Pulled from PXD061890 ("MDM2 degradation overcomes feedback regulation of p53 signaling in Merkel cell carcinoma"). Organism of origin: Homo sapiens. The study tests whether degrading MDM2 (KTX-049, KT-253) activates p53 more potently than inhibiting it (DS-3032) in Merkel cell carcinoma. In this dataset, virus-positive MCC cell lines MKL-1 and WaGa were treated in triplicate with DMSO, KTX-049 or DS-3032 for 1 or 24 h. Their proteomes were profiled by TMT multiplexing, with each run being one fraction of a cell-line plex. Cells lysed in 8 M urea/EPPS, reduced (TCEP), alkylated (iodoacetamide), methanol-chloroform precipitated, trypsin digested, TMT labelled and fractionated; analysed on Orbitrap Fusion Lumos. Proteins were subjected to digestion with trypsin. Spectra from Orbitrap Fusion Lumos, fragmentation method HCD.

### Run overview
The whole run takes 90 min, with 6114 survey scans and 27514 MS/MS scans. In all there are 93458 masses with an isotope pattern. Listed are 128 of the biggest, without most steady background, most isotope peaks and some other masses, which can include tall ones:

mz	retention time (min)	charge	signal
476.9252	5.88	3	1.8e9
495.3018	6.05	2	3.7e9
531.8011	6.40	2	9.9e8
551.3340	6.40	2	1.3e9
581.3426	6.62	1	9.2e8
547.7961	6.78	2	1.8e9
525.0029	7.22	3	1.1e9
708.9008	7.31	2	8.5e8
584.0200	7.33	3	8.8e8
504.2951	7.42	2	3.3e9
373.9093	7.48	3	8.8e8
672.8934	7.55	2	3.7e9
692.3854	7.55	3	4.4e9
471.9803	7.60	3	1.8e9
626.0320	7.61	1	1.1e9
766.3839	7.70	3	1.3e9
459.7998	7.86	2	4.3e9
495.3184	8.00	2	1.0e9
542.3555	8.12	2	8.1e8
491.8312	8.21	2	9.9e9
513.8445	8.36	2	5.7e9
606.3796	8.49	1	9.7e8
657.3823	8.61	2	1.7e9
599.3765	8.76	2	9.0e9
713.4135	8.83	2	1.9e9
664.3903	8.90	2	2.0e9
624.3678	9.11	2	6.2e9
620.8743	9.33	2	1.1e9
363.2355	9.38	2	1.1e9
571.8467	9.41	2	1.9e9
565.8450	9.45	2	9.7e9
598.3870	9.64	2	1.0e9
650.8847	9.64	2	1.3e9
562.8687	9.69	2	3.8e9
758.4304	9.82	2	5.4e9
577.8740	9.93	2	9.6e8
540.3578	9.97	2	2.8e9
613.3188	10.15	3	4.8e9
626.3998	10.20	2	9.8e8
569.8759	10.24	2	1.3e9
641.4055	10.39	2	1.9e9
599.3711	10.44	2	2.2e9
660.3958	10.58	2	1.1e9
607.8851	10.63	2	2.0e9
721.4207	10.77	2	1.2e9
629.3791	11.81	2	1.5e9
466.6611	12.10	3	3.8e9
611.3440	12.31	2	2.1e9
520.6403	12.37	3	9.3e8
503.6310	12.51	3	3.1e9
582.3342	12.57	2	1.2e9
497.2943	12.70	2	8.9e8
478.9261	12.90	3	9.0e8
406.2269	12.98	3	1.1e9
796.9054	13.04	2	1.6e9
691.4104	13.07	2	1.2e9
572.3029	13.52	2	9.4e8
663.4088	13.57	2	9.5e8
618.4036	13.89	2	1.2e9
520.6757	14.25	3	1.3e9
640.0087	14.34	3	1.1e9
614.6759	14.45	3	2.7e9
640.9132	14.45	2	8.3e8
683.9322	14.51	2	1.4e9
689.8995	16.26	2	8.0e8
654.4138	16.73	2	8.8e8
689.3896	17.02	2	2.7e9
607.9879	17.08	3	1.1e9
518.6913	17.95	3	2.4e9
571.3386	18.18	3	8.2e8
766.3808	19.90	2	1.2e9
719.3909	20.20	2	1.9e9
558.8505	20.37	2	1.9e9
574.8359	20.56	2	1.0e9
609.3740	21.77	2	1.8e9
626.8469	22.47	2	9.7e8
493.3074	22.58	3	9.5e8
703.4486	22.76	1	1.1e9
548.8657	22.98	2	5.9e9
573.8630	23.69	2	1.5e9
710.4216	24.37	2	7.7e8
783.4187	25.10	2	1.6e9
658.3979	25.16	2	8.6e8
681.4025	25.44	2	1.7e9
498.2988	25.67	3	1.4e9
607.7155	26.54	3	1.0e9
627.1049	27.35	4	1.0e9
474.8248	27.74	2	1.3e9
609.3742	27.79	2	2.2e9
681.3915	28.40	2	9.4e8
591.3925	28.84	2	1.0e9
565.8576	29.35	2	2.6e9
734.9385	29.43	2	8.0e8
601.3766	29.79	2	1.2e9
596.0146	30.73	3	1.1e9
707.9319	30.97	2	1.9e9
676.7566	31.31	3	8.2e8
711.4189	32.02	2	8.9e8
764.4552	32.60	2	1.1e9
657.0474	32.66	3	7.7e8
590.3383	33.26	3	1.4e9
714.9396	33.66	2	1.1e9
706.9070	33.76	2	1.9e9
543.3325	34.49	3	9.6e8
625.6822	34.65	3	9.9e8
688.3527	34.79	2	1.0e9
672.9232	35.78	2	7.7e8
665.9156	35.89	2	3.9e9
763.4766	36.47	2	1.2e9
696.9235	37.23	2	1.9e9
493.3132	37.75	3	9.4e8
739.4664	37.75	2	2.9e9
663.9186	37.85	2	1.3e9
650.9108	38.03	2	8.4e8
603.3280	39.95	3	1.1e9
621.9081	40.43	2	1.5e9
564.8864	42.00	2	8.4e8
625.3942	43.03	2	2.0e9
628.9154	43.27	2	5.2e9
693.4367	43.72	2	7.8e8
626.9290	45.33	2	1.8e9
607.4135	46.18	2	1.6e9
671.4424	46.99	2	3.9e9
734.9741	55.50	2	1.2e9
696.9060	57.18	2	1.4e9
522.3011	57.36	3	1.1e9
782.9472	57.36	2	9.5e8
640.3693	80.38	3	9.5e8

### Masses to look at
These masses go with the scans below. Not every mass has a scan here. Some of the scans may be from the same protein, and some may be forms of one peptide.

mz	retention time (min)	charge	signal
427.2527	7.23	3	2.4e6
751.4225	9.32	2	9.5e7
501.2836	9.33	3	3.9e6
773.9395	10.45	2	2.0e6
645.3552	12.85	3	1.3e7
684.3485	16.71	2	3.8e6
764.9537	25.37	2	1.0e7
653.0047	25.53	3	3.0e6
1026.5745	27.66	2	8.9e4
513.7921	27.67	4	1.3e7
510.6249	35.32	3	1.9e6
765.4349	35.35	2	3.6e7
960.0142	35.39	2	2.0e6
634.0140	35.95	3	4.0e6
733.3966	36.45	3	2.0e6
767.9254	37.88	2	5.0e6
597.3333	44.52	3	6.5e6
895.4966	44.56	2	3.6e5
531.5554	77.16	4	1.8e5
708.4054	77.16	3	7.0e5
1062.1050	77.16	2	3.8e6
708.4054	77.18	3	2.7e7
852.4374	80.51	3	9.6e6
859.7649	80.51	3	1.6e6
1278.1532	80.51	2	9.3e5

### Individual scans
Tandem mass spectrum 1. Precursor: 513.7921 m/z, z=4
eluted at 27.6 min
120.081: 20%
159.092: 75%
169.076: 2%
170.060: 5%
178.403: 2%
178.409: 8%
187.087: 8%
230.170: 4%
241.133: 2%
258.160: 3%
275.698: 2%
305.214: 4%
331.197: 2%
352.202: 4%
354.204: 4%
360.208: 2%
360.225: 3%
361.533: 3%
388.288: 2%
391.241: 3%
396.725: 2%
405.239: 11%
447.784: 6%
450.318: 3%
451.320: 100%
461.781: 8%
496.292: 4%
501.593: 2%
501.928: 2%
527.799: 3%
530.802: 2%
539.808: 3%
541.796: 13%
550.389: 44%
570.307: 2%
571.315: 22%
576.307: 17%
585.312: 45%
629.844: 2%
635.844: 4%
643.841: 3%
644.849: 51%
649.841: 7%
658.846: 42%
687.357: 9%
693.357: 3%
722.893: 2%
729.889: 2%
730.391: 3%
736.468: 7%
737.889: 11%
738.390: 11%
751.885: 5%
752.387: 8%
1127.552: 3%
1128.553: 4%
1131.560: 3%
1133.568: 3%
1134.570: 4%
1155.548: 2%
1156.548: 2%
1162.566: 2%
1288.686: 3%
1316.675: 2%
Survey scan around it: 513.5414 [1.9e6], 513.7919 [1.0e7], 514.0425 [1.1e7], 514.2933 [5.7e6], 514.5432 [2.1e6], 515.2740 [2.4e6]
Assignments: 451.320 [y1+ +K[+304.2071]] | 550.389 [y2+ +V] | 275.698 [y2++] | 736.468 [y3+ +W] | 405.239 [b4++] | 461.781 [b5++ +I] | 541.796 [b6++ +C[+57.0215]] | 361.533 [b6+++] | 585.312 [b7++ +S] | 1316.675 [b8+ +F] | 658.846 [b8++] | 751.885 [b9++ +W] | 501.593 [b9+++] | 360.225 [y3-NH3++] | 730.391 [y9-H2O++] | 396.725 [b4-NH3++] | 576.307 [b7-H2O++] | 649.841 [b8-H2O++] | 1288.686 [a8+] | 120.081 [immonium F] | 159.092 [immonium W] | 305.214 [cleaved tag] | 501.928 [b9+++ M+1] | 752.387 [b9++ M+1]
Peptide call: [+304.2071]-NRPHIC[+57.0215]SFWVK[+304.2071], almost certain, 99%
From: Pre-mRNA-splicing factor RBM22 (RBM22, Q9NW64)

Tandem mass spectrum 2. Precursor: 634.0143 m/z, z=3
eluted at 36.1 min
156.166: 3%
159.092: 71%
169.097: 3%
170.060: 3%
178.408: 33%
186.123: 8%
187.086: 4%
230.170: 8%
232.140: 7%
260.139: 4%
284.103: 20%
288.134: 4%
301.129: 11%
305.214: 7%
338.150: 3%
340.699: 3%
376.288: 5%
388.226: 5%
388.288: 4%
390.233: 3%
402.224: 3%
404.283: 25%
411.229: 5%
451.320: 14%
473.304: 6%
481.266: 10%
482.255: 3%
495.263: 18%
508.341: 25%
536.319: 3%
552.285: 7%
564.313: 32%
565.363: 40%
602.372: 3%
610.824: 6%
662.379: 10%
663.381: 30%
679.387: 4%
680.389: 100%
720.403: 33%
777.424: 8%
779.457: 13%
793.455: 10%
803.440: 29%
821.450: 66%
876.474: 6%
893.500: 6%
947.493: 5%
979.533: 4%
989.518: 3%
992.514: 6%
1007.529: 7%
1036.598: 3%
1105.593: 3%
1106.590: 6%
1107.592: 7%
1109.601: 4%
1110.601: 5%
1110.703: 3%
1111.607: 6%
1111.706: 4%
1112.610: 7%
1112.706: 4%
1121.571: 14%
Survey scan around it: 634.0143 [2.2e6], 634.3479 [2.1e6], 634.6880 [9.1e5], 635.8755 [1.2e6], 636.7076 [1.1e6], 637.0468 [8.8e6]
Assignments: 451.320 [y1+ +K[+304.2071]] | 508.341 [y2+ +G] | 565.363 [y3+ +G] | 680.389 [y4+ +N[+0.9840]] | 340.699 [y4++] | 779.457 [y5+ +V] | 390.233 [y5++] | 893.500 [y6+ +N] | 404.283 [b1+ +[+304.2071]-V] | 564.313 [b2+ +C[+57.0215]] | 663.381 [b3+ +V] | 720.403 [b4+ +G] | 821.450 [b5+ +T] | 1007.529 [b6+ +W] | 1121.571 [b7+ +N] | 662.379 [y4-H2O+] | 876.474 [y6-NH3+] | 803.440 [b5-H2O+] | 989.518 [b6-H2O+] | 376.288 [a1+] | 536.319 [a2+] | 793.455 [a5+] | 979.533 [a6+] | 260.139 [internal TW-CO] | 288.134 [internal TW] | 301.129 [internal WN] | 159.092 [immonium W] | 305.214 [cleaved tag]
Peptide call: [+304.2071]-VC[+57.0215]VGTWNVN[+0.9840]GGK[+304.2071], almost certain, 99%
From: Synaptojanin-1 (SYNJ1, O43426)

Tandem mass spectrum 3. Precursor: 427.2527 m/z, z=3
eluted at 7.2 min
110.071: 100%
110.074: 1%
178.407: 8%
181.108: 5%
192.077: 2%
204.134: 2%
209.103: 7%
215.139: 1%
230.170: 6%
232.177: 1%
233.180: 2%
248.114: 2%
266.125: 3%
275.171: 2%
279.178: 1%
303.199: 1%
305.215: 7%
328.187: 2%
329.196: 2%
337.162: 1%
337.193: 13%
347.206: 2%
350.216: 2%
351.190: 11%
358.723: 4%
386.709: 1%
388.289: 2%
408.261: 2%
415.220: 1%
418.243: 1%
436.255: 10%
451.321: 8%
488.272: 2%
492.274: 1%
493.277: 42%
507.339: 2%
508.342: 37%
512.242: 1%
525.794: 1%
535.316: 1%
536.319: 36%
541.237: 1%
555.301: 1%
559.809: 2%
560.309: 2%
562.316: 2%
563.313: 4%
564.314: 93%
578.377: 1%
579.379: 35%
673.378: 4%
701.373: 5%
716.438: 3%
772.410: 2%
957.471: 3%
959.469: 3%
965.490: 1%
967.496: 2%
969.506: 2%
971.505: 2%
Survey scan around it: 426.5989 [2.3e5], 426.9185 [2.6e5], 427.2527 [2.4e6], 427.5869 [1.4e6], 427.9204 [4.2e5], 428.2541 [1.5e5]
Assignments: 451.321 [y1+ +K[+304.2071]] | 508.342 [y2+ +G] | 579.379 [y3+ +A] | 716.438 [y4+ +H] | 358.723 [y4++] | 436.255 [b1+ +[+304.2071]-M] | 493.277 [b2+ +G] | 564.314 [b3+ +A] | 701.373 [b4+ +H] | 351.190 [b4++] | 772.410 [b5+ +A] | 386.709 [b5++] | 415.220 [b6++ +G] | 408.261 [a1+] | 536.319 [a3+] | 673.378 [a4+] | 181.108 [internal AH-CO] | 209.103 [internal AH] | 266.125 [internal GAH] | 337.162 [internal GAHA] | 110.071 [immonium H] | 305.215 [cleaved tag]
Peptide call: [+304.2071]-MGAHAGK[+304.2071], almost certain, 99%
From: Pre-mRNA-splicing factor RBM22 (RBM22, Q9NW64)

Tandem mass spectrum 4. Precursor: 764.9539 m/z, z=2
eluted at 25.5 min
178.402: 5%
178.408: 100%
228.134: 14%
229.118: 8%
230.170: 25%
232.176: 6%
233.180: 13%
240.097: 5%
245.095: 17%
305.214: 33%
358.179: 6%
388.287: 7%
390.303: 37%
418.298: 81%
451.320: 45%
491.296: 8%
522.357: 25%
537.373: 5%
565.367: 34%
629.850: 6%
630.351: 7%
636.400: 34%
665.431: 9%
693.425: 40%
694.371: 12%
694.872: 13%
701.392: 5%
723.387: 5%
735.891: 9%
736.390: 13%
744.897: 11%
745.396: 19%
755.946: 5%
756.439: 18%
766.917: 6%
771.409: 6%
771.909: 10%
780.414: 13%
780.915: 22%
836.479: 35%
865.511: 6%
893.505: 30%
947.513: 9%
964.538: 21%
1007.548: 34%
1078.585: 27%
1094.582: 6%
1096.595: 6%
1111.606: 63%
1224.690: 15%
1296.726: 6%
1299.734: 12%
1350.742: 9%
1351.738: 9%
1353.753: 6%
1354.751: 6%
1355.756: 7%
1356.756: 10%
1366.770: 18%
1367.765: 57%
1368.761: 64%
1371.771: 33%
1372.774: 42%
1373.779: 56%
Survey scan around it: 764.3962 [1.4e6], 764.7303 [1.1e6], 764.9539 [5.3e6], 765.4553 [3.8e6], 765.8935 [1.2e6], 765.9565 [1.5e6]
Assignments: 451.320 [y1+ +K[+304.2071]] | 522.357 [y2+ +A] | 636.400 [y3+ +N] | 836.479 [y5+ +AE] | 964.538 [y6+ +Q] | 1111.606 [y7+ +F] | 418.298 [b1+ +[+304.2071]-I] | 565.367 [b2+ +F] | 693.425 [b3+ +Q] | 893.505 [b5+ +AE] | 1007.548 [b6+ +N] | 1078.585 [b7+ +A] | 947.513 [y6-NH3+] | 1094.582 [y7-NH3+] | 390.303 [a1+] | 537.373 [a2+] | 665.431 [a3+] | 865.511 [a5+] | 755.946 [precursor-H2O++] | 756.439 [precursor-NH3++] | 305.214 [cleaved tag]
Peptide call: [+304.2071]-IFQAENAK[+304.2071], almost certain, 99%
From: Exocyst complex component 8 (EXOC8, Q8IYI6)

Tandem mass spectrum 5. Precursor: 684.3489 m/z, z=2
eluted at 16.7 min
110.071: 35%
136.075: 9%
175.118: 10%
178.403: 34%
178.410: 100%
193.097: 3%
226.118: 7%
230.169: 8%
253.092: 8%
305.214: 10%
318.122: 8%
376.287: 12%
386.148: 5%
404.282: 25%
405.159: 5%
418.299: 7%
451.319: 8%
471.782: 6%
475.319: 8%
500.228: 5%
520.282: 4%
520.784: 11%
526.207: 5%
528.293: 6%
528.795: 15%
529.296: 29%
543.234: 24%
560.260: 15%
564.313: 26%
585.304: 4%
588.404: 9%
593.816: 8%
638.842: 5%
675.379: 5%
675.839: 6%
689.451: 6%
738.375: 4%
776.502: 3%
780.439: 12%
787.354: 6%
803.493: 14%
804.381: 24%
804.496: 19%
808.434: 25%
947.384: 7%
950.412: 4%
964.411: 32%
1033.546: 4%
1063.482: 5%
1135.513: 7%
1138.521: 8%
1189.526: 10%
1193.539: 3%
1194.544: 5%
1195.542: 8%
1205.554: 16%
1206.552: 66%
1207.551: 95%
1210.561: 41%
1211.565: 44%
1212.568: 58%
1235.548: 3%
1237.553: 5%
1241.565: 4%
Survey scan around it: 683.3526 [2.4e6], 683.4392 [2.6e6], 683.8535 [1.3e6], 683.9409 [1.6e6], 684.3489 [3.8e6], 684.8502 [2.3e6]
Assignments: 175.118 [y1+ +R] | 560.260 [y4+ +PQC[+57.0215]] | 804.381 [y6+ +PF] | 964.411 [y7+ +C[+57.0215]] | 404.282 [b1+ +[+304.2071]-V] | 564.313 [b2+ +C[+57.0215]] | 808.434 [b4+ +PF] | 1033.546 [b6+ +PQ] | 318.122 [y2-NH3+] | 543.234 [y4-NH3+] | 787.354 [y6-NH3+] | 947.384 [y7-NH3+] | 376.287 [a1+] | 780.439 [a4+] | 675.839 [precursor-NH3++] | 386.148 [internal PQC[+57.0215]] | 405.159 [internal C[+57.0215]PF] | 305.214 [cleaved tag]
Peptide call: [+304.2071]-VC[+57.0215]PFPQC[+57.0215]R, almost certain, 99%
From: Zinc finger protein ZFPM1 (ZFPM1, Q8IX07)

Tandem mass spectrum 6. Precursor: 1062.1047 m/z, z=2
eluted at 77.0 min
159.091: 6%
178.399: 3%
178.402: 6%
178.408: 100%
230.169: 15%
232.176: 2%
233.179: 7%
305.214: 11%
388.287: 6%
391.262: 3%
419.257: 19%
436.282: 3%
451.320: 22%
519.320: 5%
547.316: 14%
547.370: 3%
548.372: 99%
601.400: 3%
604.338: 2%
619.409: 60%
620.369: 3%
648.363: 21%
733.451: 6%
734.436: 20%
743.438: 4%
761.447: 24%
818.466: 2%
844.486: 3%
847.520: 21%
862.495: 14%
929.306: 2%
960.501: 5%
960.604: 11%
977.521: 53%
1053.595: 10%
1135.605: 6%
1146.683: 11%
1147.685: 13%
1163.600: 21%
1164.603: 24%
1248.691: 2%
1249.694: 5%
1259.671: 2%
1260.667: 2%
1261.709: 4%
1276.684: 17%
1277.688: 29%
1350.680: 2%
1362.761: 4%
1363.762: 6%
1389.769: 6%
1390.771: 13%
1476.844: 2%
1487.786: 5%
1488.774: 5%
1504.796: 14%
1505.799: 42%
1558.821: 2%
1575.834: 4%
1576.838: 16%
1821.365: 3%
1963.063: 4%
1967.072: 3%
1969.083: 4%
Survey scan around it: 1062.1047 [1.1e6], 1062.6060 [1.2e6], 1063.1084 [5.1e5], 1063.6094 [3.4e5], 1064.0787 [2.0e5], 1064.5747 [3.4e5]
Assignments: 451.320 [y1+ +K[+304.2071]] | 548.372 [y2+ +P] | 619.409 [y3+ +A] | 734.436 [y4+ +D] | 847.520 [y5+ +L] | 960.604 [y6+ +L] | 1146.683 [y7+ +W] | 1261.709 [y8+ +D] | 1362.761 [y9+ +T] | 419.257 [b1+ +[+304.2071]-N] | 547.316 [b2+ +Q] | 648.363 [b3+ +T] | 761.447 [b4+ +L] | 862.495 [b5+ +T] | 977.521 [b6+ +D] | 1163.600 [b7+ +W] | 1276.684 [b8+ +L] | 1389.769 [b9+ +L] | 1504.796 [b10+ +D] | 1575.834 [b11+ +A] | 601.400 [y3-H2O+] | 743.438 [b4-H2O+] | 844.486 [b5-H2O+] | 960.501 [b6-NH3+] | 391.262 [a1+] | 519.320 [a2+] | 620.369 [a3+] | 733.451 [a4+] | 1135.605 [a7+] | 1248.691 [a8+] | 1053.595 [precursor-NH3++] | 159.091 [immonium W] | 305.214 [cleaved tag] | 1147.685 [y7+ M+1] | 1164.603 [b7+ M+1] | 1363.762 [y9+ M+1]
Peptide call: [+304.2071]-NQTLTDWLLDAPK[+304.2071], almost certain, 99%
From: Synaptojanin-1 (SYNJ1, O43426)

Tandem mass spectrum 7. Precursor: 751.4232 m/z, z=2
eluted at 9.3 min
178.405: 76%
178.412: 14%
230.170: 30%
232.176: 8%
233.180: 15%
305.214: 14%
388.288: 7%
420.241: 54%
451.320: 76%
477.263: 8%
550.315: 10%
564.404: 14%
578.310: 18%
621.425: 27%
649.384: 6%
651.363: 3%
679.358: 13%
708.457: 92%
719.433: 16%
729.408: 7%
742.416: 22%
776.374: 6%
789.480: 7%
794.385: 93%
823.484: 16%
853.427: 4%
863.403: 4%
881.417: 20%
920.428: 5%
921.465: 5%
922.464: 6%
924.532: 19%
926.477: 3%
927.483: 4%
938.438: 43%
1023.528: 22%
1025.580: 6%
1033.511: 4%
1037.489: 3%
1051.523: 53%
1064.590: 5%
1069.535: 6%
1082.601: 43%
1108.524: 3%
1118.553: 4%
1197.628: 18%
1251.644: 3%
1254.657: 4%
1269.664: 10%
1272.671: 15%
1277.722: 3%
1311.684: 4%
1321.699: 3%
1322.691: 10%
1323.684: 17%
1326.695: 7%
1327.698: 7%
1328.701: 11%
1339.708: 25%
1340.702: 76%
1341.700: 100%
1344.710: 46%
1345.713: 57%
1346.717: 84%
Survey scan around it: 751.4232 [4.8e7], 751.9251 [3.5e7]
Assignments: 451.320 [y1+ +K[+304.2071]] | 564.404 [y2+ +I] | 621.425 [y3+ +G] | 708.457 [y4+ +S] | 823.484 [y5+ +D] | 924.532 [y6+ +T] | 1025.580 [y7+ +T] | 1082.601 [y8+ +G] | 420.241 [b1+ +[+304.2071]-D] | 477.263 [b2+ +G] | 578.310 [b3+ +T] | 679.358 [b4+ +T] | 794.385 [b5+ +D] | 881.417 [b6+ +S] | 938.438 [b7+ +G] | 1051.523 [b8+ +I] | 1064.590 [y8-H2O+] | 776.374 [b5-H2O+] | 863.403 [b6-H2O+] | 920.428 [b7-H2O+] | 1033.511 [b8-H2O+] | 550.315 [a3+] | 651.363 [a4+] | 853.427 [a6+] | 1023.528 [a8+] | 742.416 [precursor-H2O++] | 305.214 [cleaved tag]
Peptide call: [+304.2071]-DGTTDSGIK[+304.2071], almost certain, 99%
From: Pre-mRNA-splicing factor RBM22 (RBM22, Q9NW64)

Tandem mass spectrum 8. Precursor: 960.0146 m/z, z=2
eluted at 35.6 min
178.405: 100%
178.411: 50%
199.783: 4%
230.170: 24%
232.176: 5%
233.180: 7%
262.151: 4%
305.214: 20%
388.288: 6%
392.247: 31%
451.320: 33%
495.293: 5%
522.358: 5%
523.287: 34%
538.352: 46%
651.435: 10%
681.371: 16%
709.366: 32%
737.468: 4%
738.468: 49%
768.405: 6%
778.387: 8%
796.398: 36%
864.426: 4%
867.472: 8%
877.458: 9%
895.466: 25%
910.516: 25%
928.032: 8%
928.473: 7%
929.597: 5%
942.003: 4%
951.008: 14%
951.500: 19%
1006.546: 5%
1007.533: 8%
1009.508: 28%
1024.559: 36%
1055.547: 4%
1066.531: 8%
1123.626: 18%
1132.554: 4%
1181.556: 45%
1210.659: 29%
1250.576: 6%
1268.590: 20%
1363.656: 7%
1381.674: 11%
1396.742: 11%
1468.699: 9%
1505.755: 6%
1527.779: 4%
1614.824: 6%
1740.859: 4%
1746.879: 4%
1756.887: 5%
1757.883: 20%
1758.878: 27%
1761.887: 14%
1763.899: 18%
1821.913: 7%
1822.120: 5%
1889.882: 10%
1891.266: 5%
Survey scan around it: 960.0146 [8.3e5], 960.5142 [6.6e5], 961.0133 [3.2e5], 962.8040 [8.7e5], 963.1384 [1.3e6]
Assignments: 451.320 [y1+ +K[+304.2071]] | 538.352 [y2+ +S] | 651.435 [y3+ +I] | 738.468 [y4+ +S] | 910.516 [y6+ +GD] | 1024.559 [y7+ +N] | 1123.626 [y8+ +V] | 1210.659 [y9+ +S] | 1396.742 [y10+ +W] | 1527.779 [y11+ +M] | 392.247 [b1+ +[+304.2071]-S] | 523.287 [b2+ +M] | 709.366 [b3+ +W] | 796.398 [b4+ +S] | 895.466 [b5+ +V] | 1009.508 [b6+ +N] | 1066.531 [b7+ +G] | 1181.556 [b8+ +D] | 1268.590 [b9+ +S] | 1381.674 [b10+ +I] | 1468.699 [b11+ +S] | 1006.546 [y7-H2O+] | 1007.533 [y7-NH3+] | 778.387 [b4-H2O+] | 877.458 [b5-H2O+] | 1250.576 [b9-H2O+] | 1363.656 [b10-H2O+] | 495.293 [a2+] | 681.371 [a3+] | 768.405 [a4+] | 867.472 [a5+] | 951.008 [precursor-H2O++] | 951.500 [precursor-NH3++] | 305.214 [cleaved tag]
Peptide call: [+304.2071]-SMWSVNGDSISK[+304.2071], almost certain, 99%
From: Synaptojanin-1 (SYNJ1, O43426)

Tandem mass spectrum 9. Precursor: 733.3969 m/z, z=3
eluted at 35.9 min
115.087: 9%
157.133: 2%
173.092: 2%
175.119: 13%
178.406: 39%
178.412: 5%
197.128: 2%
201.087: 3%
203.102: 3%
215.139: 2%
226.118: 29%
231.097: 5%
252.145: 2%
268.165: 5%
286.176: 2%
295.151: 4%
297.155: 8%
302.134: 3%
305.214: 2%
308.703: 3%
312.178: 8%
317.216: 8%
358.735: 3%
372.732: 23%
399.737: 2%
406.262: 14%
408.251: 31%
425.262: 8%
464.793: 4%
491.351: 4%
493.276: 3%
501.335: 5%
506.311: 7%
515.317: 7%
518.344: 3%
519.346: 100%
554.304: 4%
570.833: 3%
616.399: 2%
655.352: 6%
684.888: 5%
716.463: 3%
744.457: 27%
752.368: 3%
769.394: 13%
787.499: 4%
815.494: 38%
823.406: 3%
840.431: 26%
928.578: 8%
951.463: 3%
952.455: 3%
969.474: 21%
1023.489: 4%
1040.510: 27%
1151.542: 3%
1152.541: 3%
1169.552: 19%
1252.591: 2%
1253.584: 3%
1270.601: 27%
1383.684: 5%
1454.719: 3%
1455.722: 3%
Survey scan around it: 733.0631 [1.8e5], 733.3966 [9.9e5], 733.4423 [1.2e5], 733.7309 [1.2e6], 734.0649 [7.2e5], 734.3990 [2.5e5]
Assignments: 175.119 [y1+ +R] | 312.178 [y2+ +H] | 425.262 [y3+ +I] | 554.304 [y4+ +E] | 655.352 [y5+ +T] | 769.394 [y6+ +N] | 840.431 [y7+ +A] | 969.474 [y8+ +E] | 1040.510 [y9+ +A] | 1169.552 [y10+ +E] | 1270.601 [y11+ +T] | 1383.684 [y12+ +L] | 1454.719 [y13+ +A] | 406.262 [b1+ +[+304.2071]-T] | 519.346 [b2+ +L] | 616.399 [b3+ +P] | 744.457 [b4+ +Q] | 815.494 [b5+ +A] | 928.578 [b6+ +L] | 295.151 [y2-NH3+] | 752.368 [y6-NH3+] | 823.406 [y7-NH3+] | 951.463 [y8-H2O+] | 952.455 [y8-NH3+] | 1023.489 [y9-NH3+] | 1151.542 [y10-H2O+] | 1252.591 [y11-H2O+] | 1253.584 [y11-NH3+] | 501.335 [b2-H2O+] | 491.351 [a2+] | 716.463 [a4+] | 787.499 [a5+] | 173.092 [internal EA-CO] | 197.128 [internal LT-H2O] | 201.087 [internal EA] | 203.102 [internal TE-CO] | 215.139 [internal LT] | 226.118 [internal PQ] | 231.097 [internal TE] | 268.165 [internal ALT-H2O] | 286.176 [internal ALT] | 297.155 [internal PQA] | 302.134 [internal TEA] | 305.214 [cleaved tag] | 1152.541 [y10-H2O+ M+1] | 1455.722 [y13+ M+1]
Peptide call: [+304.2071]-TLPQALTEAEANTEIHR, almost certain, 99%
From: Zinc finger protein ZFPM1 (ZFPM1, Q8IX07)

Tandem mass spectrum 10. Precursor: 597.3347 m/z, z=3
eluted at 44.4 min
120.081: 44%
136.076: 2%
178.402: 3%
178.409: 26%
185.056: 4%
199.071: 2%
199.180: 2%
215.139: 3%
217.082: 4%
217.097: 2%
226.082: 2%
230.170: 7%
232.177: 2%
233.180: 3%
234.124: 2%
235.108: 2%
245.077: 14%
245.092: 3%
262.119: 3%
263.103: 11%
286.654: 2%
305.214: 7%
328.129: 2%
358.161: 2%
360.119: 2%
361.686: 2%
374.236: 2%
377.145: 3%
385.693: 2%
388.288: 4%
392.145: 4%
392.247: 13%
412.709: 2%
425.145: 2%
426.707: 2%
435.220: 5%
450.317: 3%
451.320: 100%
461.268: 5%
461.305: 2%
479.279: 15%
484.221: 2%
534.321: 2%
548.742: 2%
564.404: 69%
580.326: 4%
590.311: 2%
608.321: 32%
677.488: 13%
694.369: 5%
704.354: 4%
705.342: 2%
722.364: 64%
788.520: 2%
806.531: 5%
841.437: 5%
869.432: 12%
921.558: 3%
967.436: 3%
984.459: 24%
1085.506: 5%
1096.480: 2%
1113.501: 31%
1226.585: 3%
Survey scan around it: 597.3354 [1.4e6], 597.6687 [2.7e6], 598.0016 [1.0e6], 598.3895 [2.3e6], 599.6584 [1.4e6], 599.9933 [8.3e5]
Assignments: 451.320 [y1+ +K[+304.2071]] | 564.404 [y2+ +L] | 677.488 [y3+ +L] | 806.531 [y4+ +E] | 921.558 [y5+ +D] | 392.247 [b1+ +[+304.2071]-S] | 479.279 [b2+ +S] | 608.321 [b3+ +E] | 722.364 [b4+ +N] | 869.432 [b5+ +F] | 984.459 [b6+ +D] | 1113.501 [b7+ +E] | 1226.585 [b8+ +L] | 788.520 [y4-H2O+] | 461.268 [b2-H2O+] | 590.311 [b3-H2O+] | 704.354 [b4-H2O+] | 705.342 [b4-NH3+] | 967.436 [b6-NH3+] | 1096.480 [b7-NH3+] | 580.326 [a3+] | 694.369 [a4+] | 841.437 [a5+] | 1085.506 [a7+] | 199.071 [internal SE-H2O] | 217.082 [internal SE] | 234.124 [internal NF-CO] | 235.108 [internal FD-CO] | 245.077 [internal DE] | 262.119 [internal NF] | 263.103 [internal FD] | 358.161 [internal DEL] | 377.145 [internal NFD] | 392.145 [internal FDE] | 120.081 [immonium F] | 305.214 [cleaved tag]
Peptide call: [+304.2071]-SSENFDELLK[+304.2071], almost certain, 99%
From: Cellular retinoic acid-binding protein 1 (CRABP1, P29762)

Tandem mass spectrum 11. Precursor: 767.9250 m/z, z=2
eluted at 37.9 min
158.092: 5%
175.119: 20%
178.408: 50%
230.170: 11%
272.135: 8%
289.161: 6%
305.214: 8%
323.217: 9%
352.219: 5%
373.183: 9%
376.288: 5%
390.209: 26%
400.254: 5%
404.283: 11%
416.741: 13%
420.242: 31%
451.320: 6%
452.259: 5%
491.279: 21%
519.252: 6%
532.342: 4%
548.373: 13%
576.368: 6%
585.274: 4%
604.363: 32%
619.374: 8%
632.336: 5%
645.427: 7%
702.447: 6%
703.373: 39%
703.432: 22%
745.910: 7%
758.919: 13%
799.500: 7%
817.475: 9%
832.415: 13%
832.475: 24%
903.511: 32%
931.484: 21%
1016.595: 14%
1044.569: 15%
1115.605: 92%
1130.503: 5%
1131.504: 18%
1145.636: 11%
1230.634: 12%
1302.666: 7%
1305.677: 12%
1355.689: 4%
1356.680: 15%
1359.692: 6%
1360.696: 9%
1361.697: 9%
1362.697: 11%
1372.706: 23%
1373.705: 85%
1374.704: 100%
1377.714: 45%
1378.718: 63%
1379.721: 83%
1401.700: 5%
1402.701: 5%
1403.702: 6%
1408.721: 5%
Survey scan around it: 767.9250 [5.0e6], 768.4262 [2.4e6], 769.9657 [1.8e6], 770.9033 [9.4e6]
Assignments: 175.119 [y1+ +R] | 289.161 [y2+ +N] | 390.209 [y3+ +T] | 519.252 [y4+ +E] | 632.336 [y5+ +L] | 703.373 [y6+ +A] | 832.415 [y7+ +E] | 931.484 [y8+ +V] | 1044.569 [y9+ +I] | 1115.605 [y10+ +A] | 420.242 [b1+ +[+304.2071]-D] | 491.279 [b2+ +A] | 604.363 [b3+ +I] | 703.432 [b4+ +V] | 832.475 [b5+ +E] | 903.511 [b6+ +A] | 1016.595 [b7+ +L] | 1145.636 [b8+ +E] | 158.092 [y1-NH3+] | 272.135 [y2-NH3+] | 373.183 [y3-NH3+] | 576.368 [a3+] | 758.919 [precursor-H2O++] | 305.214 [cleaved tag]
Peptide call: [+304.2071]-DAIVEALETNR, almost certain, 99%
From: SNF-related serine/threonine-protein kinase (SNRK, Q9NRH2)

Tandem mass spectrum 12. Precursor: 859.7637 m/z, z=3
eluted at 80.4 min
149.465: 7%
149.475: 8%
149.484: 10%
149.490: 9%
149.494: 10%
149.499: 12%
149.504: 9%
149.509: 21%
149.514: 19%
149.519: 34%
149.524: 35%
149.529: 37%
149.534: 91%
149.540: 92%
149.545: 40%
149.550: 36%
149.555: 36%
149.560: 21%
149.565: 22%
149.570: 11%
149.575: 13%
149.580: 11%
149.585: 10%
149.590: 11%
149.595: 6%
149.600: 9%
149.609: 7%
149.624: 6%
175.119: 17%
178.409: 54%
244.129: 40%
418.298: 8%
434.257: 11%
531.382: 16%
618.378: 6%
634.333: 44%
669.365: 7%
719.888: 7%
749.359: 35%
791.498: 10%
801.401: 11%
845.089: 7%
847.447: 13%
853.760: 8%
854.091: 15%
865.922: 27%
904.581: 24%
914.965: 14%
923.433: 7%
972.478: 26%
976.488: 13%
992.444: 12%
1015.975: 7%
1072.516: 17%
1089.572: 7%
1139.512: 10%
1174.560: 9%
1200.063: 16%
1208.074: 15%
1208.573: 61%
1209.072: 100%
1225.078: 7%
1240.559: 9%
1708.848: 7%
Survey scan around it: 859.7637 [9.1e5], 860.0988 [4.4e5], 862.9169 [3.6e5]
Assignments: no ion series assigned
Peptide call: no reliable match

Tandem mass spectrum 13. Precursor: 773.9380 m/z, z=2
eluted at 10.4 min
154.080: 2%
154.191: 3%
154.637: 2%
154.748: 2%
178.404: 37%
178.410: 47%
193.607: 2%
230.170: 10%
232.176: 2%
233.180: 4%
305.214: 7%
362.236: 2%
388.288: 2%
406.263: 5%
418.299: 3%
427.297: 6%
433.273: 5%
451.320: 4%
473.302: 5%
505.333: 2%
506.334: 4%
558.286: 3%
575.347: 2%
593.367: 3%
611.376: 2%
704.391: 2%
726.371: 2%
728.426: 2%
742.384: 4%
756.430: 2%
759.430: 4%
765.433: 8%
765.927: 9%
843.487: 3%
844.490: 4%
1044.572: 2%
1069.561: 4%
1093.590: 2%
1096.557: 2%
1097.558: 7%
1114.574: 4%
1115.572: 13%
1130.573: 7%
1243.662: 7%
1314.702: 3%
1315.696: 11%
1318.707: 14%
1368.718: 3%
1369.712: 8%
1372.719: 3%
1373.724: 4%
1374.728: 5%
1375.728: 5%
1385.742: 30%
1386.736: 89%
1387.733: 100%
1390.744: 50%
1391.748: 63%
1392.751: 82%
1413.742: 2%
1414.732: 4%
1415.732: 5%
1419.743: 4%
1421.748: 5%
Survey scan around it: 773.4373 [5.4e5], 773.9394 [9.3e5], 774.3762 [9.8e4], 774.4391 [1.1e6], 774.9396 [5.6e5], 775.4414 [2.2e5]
Assignments: no ion series assigned
Peptide call: unknown

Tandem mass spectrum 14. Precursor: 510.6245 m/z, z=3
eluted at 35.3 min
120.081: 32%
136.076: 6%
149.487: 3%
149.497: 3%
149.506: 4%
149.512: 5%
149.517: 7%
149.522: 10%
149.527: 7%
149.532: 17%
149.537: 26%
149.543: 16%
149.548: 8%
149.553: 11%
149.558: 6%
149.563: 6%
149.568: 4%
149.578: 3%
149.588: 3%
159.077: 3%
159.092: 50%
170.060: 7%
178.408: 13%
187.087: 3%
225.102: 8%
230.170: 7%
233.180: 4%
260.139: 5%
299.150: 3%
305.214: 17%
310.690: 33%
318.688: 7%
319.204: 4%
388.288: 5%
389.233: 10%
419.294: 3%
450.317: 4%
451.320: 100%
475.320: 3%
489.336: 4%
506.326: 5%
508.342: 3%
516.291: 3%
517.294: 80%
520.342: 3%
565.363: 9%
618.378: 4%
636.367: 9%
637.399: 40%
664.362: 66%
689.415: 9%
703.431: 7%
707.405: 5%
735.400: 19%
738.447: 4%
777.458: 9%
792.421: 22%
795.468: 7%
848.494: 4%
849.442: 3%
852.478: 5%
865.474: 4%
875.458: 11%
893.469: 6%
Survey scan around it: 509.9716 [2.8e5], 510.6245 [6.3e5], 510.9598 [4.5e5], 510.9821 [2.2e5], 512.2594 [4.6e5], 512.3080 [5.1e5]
Assignments: 451.320 [y1+ +K[+304.2071]] | 637.399 [y2+ +W] | 319.204 [y2++] | 738.447 [y3+ +T] | 795.468 [y4+ +G] | 517.294 [b2+ +[+304.2071]-PN[+0.9840]] | 664.362 [b3+ +F] | 735.400 [b4+ +A] | 792.421 [b5+ +G] | 893.469 [b6+ +T] | 310.690 [y2-NH3++] | 777.458 [y4-H2O+] | 389.233 [y4-H2O++] | 848.494 [y5-H2O+] | 875.458 [b6-H2O+] | 636.367 [a3+] | 707.405 [a4+] | 865.474 [a6+] | 159.077 [internal GT] | 120.081 [immonium F] | 159.092 [immonium W] | 305.214 [cleaved tag]
Peptide call: [+304.2071]-PN[+0.9840]FAGTWK[+304.2071], almost certain, 98%
From: Cellular retinoic acid-binding protein 1 (CRABP1, P29762)

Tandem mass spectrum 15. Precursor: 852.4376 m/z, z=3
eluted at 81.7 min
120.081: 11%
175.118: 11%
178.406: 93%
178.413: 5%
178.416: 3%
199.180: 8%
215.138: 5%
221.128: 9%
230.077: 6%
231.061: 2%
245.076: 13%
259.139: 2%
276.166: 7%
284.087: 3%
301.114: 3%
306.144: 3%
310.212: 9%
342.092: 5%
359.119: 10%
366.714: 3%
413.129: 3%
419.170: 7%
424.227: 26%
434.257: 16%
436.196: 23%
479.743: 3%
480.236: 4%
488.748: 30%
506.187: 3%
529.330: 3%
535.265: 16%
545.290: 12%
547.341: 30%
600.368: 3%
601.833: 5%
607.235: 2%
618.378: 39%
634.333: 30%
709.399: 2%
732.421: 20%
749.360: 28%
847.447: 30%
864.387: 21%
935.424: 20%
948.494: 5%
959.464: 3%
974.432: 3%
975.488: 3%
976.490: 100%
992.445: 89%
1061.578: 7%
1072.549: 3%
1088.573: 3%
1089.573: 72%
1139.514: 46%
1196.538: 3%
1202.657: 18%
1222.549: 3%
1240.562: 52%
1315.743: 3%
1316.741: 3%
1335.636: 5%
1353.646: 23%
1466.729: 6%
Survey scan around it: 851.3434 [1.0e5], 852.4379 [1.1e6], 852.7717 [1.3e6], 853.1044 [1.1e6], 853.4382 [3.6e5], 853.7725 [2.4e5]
Assignments: 175.118 [y1+ +R] | 276.166 [y2+ +T] | 436.196 [y3+ +C[+57.0215]] | 535.265 [y4+ +V] | 634.333 [y5+ +V] | 749.360 [y6+ +D] | 864.387 [y7+ +D] | 935.424 [y8+ +A] | 992.445 [y9+ +G] | 1139.514 [y10+ +F] | 1240.562 [y11+ +T] | 1353.646 [y12+ +L] | 1466.729 [y13+ +I] | 434.257 [b1+ +[+304.2071]-E] | 547.341 [b2+ +L] | 618.378 [b3+ +A] | 732.421 [b4+ +N] | 847.447 [b5+ +D] | 976.490 [b6+ +E] | 1089.573 [b7+ +L] | 1202.657 [b8+ +I] | 1315.743 [b9+ +L] | 259.139 [y2-NH3+] | 419.170 [y3-NH3+] | 974.432 [y9-H2O+] | 1222.549 [y11-H2O+] | 1335.636 [y12-H2O+] | 529.330 [b2-H2O+] | 600.368 [b3-H2O+] | 959.464 [b6-NH3+] | 1072.549 [b7-NH3+] | 948.494 [a6+] | 1061.578 [a7+] | 215.138 [internal LT] | 230.077 [internal ND] | 231.061 [internal DD] | 245.076 [internal DE] | 301.114 [internal AND] | 306.144 [internal TFG] | 359.119 [internal NDE] | 120.081 [immonium F] | 1316.741 [b9+ M+1]
Peptide call: [+304.2071]-ELANDELILTFGADDVVC[+57.0215]TR, almost certain, 99%
From: Cellular retinoic acid-binding protein 1 (CRABP1, P29762)

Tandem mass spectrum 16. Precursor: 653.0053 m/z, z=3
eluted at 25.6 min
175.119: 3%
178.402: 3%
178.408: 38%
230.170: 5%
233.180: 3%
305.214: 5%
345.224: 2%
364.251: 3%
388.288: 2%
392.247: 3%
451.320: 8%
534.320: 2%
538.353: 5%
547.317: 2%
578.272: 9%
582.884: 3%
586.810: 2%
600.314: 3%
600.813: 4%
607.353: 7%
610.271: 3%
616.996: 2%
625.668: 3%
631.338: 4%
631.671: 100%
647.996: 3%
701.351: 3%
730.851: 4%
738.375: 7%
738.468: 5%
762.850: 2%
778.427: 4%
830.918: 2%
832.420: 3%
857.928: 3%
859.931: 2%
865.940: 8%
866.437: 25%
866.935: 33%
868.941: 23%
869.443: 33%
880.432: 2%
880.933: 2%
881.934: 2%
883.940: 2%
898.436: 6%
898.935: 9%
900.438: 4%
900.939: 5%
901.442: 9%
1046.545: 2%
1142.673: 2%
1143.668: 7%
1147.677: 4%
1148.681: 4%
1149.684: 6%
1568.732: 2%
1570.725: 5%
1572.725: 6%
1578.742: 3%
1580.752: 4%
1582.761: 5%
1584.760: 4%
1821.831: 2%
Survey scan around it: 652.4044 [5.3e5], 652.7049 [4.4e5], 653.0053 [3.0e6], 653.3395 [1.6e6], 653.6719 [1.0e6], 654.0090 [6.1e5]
Assignments: 451.320 [y1+ +K[+304.2071]] | 538.353 [y2+ +S] | 738.468 [y4+ +SI] | 1046.545 [y7+ +NGD[+21.9819]] | 392.247 [b1+ +[+304.2071]-S] | 701.351 [y10-NH3++] | 364.251 [a1+] | 631.671 [precursor-CH4SO+++] | 305.214 [cleaved tag]
Peptide call: [+304.2071]-SM[+15.9949]WSVNGDSISK[+304.2071] with a sodium ion in place of a proton (+21.982 Da); the site is not settled, about even, 40%
From: Synaptojanin-1 (SYNJ1, O43426), if the peptide is right

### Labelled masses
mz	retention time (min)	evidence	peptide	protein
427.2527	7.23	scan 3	[+304.2071]-MGAHAGK[+304.2071]	RBM22
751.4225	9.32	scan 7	[+304.2071]-DGTTDSGIK[+304.2071]	RBM22
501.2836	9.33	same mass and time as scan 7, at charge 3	[+304.2071]-DGTTDSGIK[+304.2071]	RBM22
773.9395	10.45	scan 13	not assigned	-
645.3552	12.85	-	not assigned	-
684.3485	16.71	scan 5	[+304.2071]-VC[+57.0215]PFPQC[+57.0215]R	ZFPM1
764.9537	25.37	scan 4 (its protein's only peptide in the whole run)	[+304.2071]-IFQAENAK[+304.2071]	EXOC8 (rests on one peptide)
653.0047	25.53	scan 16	[+304.2071]-SM[+15.9949]WSVNGDSISK[+304.2071] with a sodium ion in place of a proton (+21.982 Da) (unlocalised) (only a guess)	SYNJ1, if the peptide is right
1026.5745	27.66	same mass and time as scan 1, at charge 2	[+304.2071]-NRPHIC[+57.0215]SFWVK[+304.2071]	RBM22
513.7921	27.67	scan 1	[+304.2071]-NRPHIC[+57.0215]SFWVK[+304.2071]	RBM22
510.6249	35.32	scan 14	[+304.2071]-PN[+0.9840]FAGTWK[+304.2071]	CRABP1
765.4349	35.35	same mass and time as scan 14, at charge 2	[+304.2071]-PN[+0.9840]FAGTWK[+304.2071]	CRABP1
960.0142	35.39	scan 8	[+304.2071]-SMWSVNGDSISK[+304.2071]	SYNJ1
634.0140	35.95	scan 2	[+304.2071]-VC[+57.0215]VGTWNVN[+0.9840]GGK[+304.2071]	SYNJ1
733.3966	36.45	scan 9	[+304.2071]-TLPQALTEAEANTEIHR	ZFPM1
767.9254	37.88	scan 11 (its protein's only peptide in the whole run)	[+304.2071]-DAIVEALETNR	SNRK (rests on one peptide)
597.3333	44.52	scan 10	[+304.2071]-SSENFDELLK[+304.2071]	CRABP1
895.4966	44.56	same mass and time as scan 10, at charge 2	[+304.2071]-SSENFDELLK[+304.2071]	CRABP1
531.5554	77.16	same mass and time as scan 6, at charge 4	[+304.2071]-NQTLTDWLLDAPK[+304.2071]	SYNJ1
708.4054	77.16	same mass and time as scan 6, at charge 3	[+304.2071]-NQTLTDWLLDAPK[+304.2071]	SYNJ1
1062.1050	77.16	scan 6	[+304.2071]-NQTLTDWLLDAPK[+304.2071]	SYNJ1
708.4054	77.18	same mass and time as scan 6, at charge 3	[+304.2071]-NQTLTDWLLDAPK[+304.2071]	SYNJ1
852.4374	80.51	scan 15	[+304.2071]-ELANDELILTFGADDVVC[+57.0215]TR	CRABP1
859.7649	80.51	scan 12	not assigned	-
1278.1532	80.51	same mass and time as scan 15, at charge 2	[+304.2071]-ELANDELILTFGADDVVC[+57.0215]TR	CRABP1

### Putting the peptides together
- Scans 1, 3 and 7: 3 peptides of Pre-mRNA-splicing factor RBM22 (RBM22, Q9NW64). These scans cover residues 160-170, 316-324 and 410-416 of its 420 residues.
- Scans 2, 6 and 8: 3 peptides of Synaptojanin-1 (SYNJ1, O43426). These scans cover residues 427-438, 535-546 and 555-567 of its 1573 residues. Scan 16 may belong here too.
- Scans 5 and 9: 2 peptides of Zinc finger protein ZFPM1 (ZFPM1, Q8IX07). These scans cover residues 151-167 and 291-298 of its 1006 residues.
- Scans 10, 14 and 15: 3 peptides of Cellular retinoic acid-binding protein 1 (CRABP1, P29762). These scans cover residues 2-9, 12-21 and 113-132 of its 137 residues.